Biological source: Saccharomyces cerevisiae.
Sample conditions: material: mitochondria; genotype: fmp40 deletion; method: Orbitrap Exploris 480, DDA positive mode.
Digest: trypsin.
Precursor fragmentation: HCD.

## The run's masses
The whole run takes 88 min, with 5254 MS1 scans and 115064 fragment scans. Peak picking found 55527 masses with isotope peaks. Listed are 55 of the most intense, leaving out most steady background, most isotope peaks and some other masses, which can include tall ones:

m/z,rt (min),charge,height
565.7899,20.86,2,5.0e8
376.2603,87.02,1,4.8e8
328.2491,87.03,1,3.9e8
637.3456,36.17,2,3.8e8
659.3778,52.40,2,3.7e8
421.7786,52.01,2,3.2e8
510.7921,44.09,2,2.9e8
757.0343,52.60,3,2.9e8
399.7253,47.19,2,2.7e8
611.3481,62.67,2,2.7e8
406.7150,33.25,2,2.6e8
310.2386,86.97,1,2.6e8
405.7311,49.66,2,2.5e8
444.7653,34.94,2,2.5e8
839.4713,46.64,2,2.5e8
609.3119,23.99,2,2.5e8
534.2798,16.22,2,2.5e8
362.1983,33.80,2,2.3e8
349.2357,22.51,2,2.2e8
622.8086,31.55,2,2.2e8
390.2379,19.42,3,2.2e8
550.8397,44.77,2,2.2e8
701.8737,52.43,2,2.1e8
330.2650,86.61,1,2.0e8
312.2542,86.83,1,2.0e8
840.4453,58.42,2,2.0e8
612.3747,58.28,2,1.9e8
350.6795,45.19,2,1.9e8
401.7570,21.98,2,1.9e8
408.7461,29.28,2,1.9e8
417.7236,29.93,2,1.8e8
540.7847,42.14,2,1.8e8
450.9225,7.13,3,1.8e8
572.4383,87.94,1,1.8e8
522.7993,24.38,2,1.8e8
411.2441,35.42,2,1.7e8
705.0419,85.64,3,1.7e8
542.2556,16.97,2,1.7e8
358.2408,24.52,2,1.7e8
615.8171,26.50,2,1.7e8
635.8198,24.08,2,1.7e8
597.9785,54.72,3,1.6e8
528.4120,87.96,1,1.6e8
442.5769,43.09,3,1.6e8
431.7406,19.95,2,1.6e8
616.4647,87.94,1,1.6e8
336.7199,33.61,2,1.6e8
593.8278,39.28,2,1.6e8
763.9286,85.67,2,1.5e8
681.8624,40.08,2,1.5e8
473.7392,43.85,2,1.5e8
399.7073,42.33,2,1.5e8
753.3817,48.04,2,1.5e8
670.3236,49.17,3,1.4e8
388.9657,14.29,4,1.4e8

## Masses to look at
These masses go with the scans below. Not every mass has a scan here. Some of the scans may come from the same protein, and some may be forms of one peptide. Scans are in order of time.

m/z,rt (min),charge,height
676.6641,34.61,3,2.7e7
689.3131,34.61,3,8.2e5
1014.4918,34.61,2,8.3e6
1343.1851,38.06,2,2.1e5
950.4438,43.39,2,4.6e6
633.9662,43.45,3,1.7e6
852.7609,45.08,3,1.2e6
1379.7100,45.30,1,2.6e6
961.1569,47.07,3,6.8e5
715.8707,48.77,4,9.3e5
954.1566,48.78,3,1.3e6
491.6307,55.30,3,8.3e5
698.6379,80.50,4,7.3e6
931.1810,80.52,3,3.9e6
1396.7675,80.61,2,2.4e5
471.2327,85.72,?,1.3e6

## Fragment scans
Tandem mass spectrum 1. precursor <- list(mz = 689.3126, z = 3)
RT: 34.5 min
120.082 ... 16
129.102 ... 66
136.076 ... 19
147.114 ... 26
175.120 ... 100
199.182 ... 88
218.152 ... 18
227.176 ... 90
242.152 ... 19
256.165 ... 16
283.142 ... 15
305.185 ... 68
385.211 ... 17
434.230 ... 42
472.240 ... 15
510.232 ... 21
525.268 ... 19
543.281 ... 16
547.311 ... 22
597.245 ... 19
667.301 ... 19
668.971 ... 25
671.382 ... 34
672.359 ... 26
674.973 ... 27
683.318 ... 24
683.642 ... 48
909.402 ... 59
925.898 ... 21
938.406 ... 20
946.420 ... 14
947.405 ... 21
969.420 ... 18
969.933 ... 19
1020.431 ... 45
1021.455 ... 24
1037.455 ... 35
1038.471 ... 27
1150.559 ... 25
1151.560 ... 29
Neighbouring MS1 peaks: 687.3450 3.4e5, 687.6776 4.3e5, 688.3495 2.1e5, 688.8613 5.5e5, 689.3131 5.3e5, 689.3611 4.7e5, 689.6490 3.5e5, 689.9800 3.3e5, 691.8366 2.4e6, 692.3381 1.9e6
Leading candidate: no peptide assigned

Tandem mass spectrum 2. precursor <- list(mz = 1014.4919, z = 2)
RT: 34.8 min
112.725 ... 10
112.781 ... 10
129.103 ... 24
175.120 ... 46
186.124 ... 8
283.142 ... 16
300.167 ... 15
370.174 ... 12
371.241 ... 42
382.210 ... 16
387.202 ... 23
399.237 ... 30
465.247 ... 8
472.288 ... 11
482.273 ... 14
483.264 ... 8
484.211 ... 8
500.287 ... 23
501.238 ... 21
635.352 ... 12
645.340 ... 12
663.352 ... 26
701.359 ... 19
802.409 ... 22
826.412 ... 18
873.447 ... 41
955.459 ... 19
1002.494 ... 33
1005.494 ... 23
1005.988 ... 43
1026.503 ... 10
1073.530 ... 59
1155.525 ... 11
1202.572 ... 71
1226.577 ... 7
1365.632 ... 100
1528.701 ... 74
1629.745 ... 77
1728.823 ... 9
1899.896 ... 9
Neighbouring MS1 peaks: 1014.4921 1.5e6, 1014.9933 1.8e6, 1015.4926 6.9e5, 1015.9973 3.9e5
Leading candidate: KGNVTYYEAEATSINPDR (0.99)
Assignments:
1365.632 → y12
1629.745 → y14
1528.701 → y13
1202.572 → y11
1073.530 → y10
175.120 → y1
1005.988 → precursor-17^2+
371.241 → a4
873.447 → y8
1002.494 → y9
399.237 → b4
663.352 → b6
387.202 → y3
500.287 → b5
1005.494 → precursor-18^2+
802.409 → y7
501.238 → y4
701.359 → y6
955.459 → b8
826.412 → b7
283.142 → b3-17
382.210 → b4-17
300.167 → b3
482.273 → b5-18
370.174 → y3-17
645.340 → b6-18
635.352 → a6
472.288 → a5
1155.525 → b10
1026.503 → b9
1728.823 → y15
1899.896 → y17
483.264 → b5-17
186.124 → b2
484.211 → y4-17
1226.577 → b11

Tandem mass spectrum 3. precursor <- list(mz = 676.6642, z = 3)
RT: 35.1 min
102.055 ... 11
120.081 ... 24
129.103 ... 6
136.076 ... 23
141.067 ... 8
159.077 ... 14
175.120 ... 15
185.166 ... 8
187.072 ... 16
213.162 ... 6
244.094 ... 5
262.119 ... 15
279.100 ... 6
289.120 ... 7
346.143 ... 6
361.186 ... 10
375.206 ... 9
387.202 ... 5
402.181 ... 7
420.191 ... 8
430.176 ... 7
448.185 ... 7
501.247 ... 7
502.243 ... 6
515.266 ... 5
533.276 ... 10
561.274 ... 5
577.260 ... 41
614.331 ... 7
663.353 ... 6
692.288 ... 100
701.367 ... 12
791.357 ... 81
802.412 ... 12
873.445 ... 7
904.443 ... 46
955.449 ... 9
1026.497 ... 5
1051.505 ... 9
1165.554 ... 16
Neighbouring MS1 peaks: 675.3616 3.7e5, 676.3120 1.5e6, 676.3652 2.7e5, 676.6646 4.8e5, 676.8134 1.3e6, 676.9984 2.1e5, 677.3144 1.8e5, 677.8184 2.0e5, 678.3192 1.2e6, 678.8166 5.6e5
Same neutral mass as scan 2, in a different charge state and at about the same time. Recurring here: scan 2's b8, b9, y1, y3, y4, y6, y7 and y8.
Leading candidate: KGNVTYYEAEATSINPDR (0.99)
Assignments:
136.076 → immonium Y
175.120 → y1
802.412 → y7
701.367 → y6
102.055 → immonium E
955.449 → b8
873.445 → y8
614.331 → y5
501.247 → y4
663.353 → b6
1026.497 → b9
387.202 → y3

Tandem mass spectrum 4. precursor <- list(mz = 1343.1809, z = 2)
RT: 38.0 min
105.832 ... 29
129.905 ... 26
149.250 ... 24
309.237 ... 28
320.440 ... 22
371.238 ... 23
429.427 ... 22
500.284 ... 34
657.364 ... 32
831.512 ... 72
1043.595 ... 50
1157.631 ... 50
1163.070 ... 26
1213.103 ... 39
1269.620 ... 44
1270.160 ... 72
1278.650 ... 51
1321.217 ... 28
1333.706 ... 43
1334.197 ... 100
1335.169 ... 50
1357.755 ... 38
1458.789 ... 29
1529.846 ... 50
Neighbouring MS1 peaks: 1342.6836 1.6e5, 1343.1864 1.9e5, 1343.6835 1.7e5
Leading candidate: KGNVTYYEAEATSINPDRNTVTIK isolated at M+1 (0.85) / KGN(+0.98)VTYYEAEATSINPDRNTVTIK (0.05)
The extra dalton could be deamidation or an isotope peak.
Assignments for the leading candidate:
1334.197 → precursor-17^2+
831.512 → y7
1278.650 → y23^2+
1529.846 → y14
1157.631 → y10
1043.595 → y9
1269.620 → b23^2+
1333.706 → precursor-18^2+
1213.103 → b22^2+
1357.755 → y12
500.284 → b5
1458.789 → y13

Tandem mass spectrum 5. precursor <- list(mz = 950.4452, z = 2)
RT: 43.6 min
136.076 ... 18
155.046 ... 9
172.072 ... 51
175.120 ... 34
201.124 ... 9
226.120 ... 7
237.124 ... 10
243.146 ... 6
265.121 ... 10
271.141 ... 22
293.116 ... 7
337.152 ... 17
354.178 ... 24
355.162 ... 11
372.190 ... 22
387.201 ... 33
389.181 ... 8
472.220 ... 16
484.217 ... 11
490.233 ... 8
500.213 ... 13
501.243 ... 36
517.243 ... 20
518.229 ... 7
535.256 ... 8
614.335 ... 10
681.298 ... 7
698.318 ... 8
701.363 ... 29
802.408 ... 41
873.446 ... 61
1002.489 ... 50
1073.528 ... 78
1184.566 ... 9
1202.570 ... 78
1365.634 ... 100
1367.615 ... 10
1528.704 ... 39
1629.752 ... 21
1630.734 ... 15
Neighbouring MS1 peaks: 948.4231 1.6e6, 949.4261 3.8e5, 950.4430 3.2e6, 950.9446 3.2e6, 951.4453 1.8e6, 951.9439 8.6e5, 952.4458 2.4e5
Relative to scan 2, the neutral mass is about 128.09 Da lighter. Shared peaks include scan 2's y7, y8, y9, y10, y11, y12, y13 and y14. Shifted by that mass: that scan's b3 to 172.072 (b2 here), b4 to 271.141 (b3 here), b5 to 372.190 (b4 here), b6 to 535.256 (b5 here), b7 to 698.318 (b6 here).
Leading candidate: GNVTYYEAEATSINPDR (0.99)
Assignments:
1365.634 → y12
1202.570 → y11
1073.528 → y10
873.446 → y8
172.072 → b2
1002.489 → y9
802.408 → y7
1528.704 → y13
501.243 → y4
175.120 → y1
387.201 → y3
701.363 → y6
354.178 → b4-18
271.141 → b3
372.190 → b4
1629.752 → y14
517.243 → b5-18
136.076 → immonium Y
355.162 → b4-17
484.217 → y4-17
237.124 → int TY-28
265.121 → int TY
614.335 → y5
1184.566 → y11-18
201.124 → int VT
155.046 → b2-17
698.318 → b6
535.256 → b5
518.229 → b5-17
293.116 → int YE
681.298 → b6-17
243.146 → a3

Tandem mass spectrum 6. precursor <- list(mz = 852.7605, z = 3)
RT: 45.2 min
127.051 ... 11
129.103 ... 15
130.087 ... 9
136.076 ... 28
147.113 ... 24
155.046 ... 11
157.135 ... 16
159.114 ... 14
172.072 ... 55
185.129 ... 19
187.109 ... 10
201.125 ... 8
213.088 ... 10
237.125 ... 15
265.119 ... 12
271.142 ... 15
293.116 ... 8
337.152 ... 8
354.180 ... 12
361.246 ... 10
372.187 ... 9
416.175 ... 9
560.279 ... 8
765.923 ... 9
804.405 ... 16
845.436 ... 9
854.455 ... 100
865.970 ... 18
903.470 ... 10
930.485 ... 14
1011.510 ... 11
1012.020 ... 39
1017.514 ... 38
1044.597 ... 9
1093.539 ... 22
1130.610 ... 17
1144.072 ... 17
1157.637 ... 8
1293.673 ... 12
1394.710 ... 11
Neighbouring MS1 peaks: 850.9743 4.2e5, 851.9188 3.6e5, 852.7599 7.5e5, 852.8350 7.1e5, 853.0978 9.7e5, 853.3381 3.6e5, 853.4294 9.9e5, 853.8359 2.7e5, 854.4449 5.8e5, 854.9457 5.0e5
Compared with scan 5, this peptide measures about 656.38 Da heavier. Shared peaks include scan 5's b2, b3 and b4. Moved by the same mass: scan 5's y4 to 1157.637 (y10 here).
Leading candidate: GNVTYYEAEATSINPDRNTVTIK (0.90)
Assignments:
172.072 → b2
136.076 → immonium Y
147.113 → y1
129.103 → y1-18
271.142 → b3
354.180 → b4-18
1011.510 → y18^2+
155.046 → b2-17
361.246 → y3
130.087 → y1-17
372.187 → b4
1157.637 → y10

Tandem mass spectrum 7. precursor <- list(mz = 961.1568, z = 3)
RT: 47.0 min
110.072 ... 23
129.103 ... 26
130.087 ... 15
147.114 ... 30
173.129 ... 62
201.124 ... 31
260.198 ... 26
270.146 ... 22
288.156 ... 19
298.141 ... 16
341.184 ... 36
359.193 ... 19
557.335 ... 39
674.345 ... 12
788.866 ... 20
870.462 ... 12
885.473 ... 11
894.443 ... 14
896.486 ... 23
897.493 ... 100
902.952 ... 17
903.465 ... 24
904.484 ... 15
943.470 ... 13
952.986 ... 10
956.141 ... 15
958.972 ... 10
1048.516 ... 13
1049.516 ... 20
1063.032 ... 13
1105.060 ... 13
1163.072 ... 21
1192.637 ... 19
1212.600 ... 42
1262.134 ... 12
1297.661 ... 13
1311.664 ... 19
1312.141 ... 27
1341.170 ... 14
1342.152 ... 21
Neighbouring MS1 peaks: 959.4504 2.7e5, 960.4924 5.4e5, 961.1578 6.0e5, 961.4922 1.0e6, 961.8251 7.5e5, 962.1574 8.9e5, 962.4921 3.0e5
Leading candidate: SLSAVSQLYQPENHLGLHQAEPAEIK and a sodium ion in place of a proton (+21.982 Da), position not fixed by the fragments (0.90)
Assignments:
173.129 → a2
1212.600 → y21^2+
557.335 → y5
341.184 → b4-18
201.124 → b2
147.114 → y1
129.103 → y1-18
260.198 → y2
110.072 → immonium H
270.146 → b3-18
1163.072 → b21^2+
788.866 → b14^2+
288.156 → b3
1192.637 → y11
359.193 → b4
902.952 → y16^2+
298.141 → int AEP
130.087 → y1-17
894.443 → y16-17^2+
1341.170 → y24^2+
1105.060 → y19^2+
1048.516 → y18^2+
1063.032 → b19^2+
1297.661 → y23^2+
1262.134 → y22^2+
885.473 → y8

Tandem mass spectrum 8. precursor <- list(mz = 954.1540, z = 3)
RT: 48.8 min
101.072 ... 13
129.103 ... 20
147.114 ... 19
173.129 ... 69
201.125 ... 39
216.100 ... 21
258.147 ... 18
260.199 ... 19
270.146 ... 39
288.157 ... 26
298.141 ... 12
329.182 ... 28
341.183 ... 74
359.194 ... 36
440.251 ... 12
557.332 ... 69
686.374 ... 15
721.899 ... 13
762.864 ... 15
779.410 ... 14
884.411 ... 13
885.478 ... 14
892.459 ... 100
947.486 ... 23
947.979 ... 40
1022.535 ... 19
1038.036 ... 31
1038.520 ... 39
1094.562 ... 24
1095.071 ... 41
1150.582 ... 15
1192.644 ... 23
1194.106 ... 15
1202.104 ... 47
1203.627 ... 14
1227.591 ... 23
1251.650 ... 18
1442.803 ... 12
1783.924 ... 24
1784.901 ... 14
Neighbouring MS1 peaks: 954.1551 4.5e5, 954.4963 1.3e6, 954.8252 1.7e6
Against scan 7, this peptide measures about 21.01 Da lighter. Shared peaks include scan 7's b2, b3, b4, y1, y2, y5, y8 and y11. Moved by the same mass, divided by the ion's charge: scan 7's y16^2+ to 892.459, y19^2+ to 1094.562, y21^2+ to 1202.104, y22^2+ to 1251.650.
Leading candidate: SLSAVSQLYQPEN(+0.98)HLGLHQAEPAEIK (0.98)
Assignments:
892.459 → y16^2+
341.183 → b4-18
557.332 → y5
173.129 → a2
1202.104 → y21^2+
1095.071 → y19^2+ 13C
947.979 → y17-17^2+
201.125 → b2
270.146 → b3-18
359.194 → b4
1038.036 → y18^2+
329.182 → int SQL
288.157 → b3
1094.562 → y19^2+
1783.924 → y16
947.486 → y17-18^2+
1192.644 → y11
216.100 → int SQ
129.103 → y1-18
260.199 → y2
147.114 → y1
1022.535 → y9
1251.650 → y22^2+
258.147 → int SAV
686.374 → y6
885.478 → y8
779.410 → y14^2+
721.899 → y13^2+
101.072 → immonium Q
1442.803 → y13
440.251 → b5-18
298.141 → int AEP

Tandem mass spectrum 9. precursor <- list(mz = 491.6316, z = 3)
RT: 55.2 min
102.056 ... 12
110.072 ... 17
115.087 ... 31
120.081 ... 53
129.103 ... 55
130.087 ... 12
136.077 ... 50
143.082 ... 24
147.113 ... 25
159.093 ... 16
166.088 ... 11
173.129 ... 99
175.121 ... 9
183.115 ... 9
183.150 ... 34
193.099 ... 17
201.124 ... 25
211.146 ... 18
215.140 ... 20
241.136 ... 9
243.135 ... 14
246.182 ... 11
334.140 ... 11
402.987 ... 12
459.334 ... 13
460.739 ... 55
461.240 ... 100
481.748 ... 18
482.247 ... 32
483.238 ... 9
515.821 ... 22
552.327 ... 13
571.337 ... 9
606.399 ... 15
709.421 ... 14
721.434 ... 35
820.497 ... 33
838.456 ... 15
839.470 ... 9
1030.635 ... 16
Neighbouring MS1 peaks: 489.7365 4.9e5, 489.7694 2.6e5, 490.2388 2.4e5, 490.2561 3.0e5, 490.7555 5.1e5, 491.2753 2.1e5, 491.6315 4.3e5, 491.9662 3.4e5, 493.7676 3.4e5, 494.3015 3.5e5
Leading candidate: SIIEPIVN(+0.98)FALKK (0.99)
Assignments:
173.129 → a2
129.103 → y1-18
120.081 → immonium F
721.434 → y6
820.497 → y7
147.113 → y1
201.124 → b2
515.821 → y9^2+
1030.635 → y9
606.399 → y5
459.334 → y4
102.056 → immonium E
130.087 → y1-17
334.140 → int N(+0.98)FA
571.337 → y10-18^2+
183.115 → b2-18

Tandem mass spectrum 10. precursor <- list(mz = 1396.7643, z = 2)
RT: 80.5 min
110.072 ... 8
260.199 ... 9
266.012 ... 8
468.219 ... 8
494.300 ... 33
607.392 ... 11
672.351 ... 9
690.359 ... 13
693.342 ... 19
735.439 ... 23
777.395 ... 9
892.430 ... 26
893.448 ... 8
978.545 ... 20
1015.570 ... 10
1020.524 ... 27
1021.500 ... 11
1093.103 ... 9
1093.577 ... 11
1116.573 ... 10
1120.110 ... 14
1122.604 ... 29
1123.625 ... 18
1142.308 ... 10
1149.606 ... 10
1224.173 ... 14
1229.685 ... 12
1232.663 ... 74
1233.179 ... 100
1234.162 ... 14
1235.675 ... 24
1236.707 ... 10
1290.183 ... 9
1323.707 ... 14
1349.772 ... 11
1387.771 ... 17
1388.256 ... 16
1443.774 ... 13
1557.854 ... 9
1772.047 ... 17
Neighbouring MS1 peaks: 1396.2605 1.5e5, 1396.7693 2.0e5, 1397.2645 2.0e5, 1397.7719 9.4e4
Leading candidate: VIDPQHSDKPNVLILGSGWGAISFLK isolated at M+1 (0.98)
Assignments:
1232.663 → y23^2+
494.300 → y4
1122.604 → y11
1020.524 → b9
892.430 → b8
1235.675 → y12
735.439 → y7
978.545 → y9
1387.771 → precursor-17^2+
1120.110 → y21^2+
1224.173 → y23-17^2+
690.359 → b6
1443.774 → b13
607.392 → y5
1149.606 → b22^2+
1290.183 → y24^2+
260.199 → y2
777.395 → b7
672.351 → b6-18
110.072 → immonium H

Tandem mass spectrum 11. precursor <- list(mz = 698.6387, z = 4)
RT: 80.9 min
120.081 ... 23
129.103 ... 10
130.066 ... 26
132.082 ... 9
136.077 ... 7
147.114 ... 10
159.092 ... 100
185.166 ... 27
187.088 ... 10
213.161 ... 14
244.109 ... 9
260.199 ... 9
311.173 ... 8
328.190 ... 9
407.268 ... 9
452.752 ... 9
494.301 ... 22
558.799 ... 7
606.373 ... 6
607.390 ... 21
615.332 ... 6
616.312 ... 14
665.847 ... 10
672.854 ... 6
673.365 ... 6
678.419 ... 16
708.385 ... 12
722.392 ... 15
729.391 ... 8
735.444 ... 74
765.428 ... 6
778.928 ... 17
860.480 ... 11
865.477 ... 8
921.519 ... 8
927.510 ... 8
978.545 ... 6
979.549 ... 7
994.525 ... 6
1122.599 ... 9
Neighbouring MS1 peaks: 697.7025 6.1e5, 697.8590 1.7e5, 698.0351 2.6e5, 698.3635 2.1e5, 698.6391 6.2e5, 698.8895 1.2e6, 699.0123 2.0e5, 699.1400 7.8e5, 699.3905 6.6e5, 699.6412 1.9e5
Leading candidate: VIDPQHSDKPNVLILGSGWGAISFLK (0.99)
Assignments:
159.092 → immonium W
735.444 → y7
185.166 → a2
120.081 → immonium F
494.301 → y4
607.390 → y5
778.928 → b14^2+
678.419 → y6
722.392 → b13^2+
213.161 → b2
616.312 → b11^2+
147.114 → y1
665.847 → b12^2+
129.103 → y1-18
407.268 → y3
328.190 → b3
1122.599 → y11
244.109 → int GW
452.752 → y8-17^2+
260.199 → y2
921.519 → y8
311.173 → int PNV
927.510 → b18-17^2+
979.549 → y9 13C
978.545 → y9

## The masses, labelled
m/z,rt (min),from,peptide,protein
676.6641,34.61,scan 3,KGNVTYYEAEATSINPDR,NDI1
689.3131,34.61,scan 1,no label,-
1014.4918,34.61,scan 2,KGNVTYYEAEATSINPDR,NDI1
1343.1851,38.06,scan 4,KGNVTYYEAEATSINPDRNTVTIK isolated at M+1,NDI1
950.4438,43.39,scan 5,GNVTYYEAEATSINPDR,NDI1
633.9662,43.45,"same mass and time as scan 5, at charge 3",GNVTYYEAEATSINPDR,NDI1
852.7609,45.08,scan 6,GNVTYYEAEATSINPDRNTVTIK,NDI1
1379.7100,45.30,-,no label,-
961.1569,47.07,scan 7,"SLSAVSQLYQPENHLGLHQAEPAEIK plus a sodium ion in place of a proton (+21.982 Da), site not determined",NDI1
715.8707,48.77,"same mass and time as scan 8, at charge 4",SLSAVSQLYQPEN(+0.98)HLGLHQAEPAEIK,NDI1
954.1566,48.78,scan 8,SLSAVSQLYQPEN(+0.98)HLGLHQAEPAEIK,NDI1
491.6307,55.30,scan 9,SIIEPIVN(+0.98)FALKK,NDI1
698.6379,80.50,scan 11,VIDPQHSDKPNVLILGSGWGAISFLK,NDI1
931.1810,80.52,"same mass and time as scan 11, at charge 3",VIDPQHSDKPNVLILGSGWGAISFLK,NDI1
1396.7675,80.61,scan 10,VIDPQHSDKPNVLILGSGWGAISFLK isolated at M+1,NDI1
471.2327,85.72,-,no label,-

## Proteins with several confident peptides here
- Scans 2, 3, 4, 5, 6, 7, 8, 9, 10 and 11: 7 peptides of Rotenone-insensitive NADH-ubiquinone oxidoreductase, mitochondrial (NDI1, P32340). These scans cover residues 45-70 and 106-168 of its 513 residues.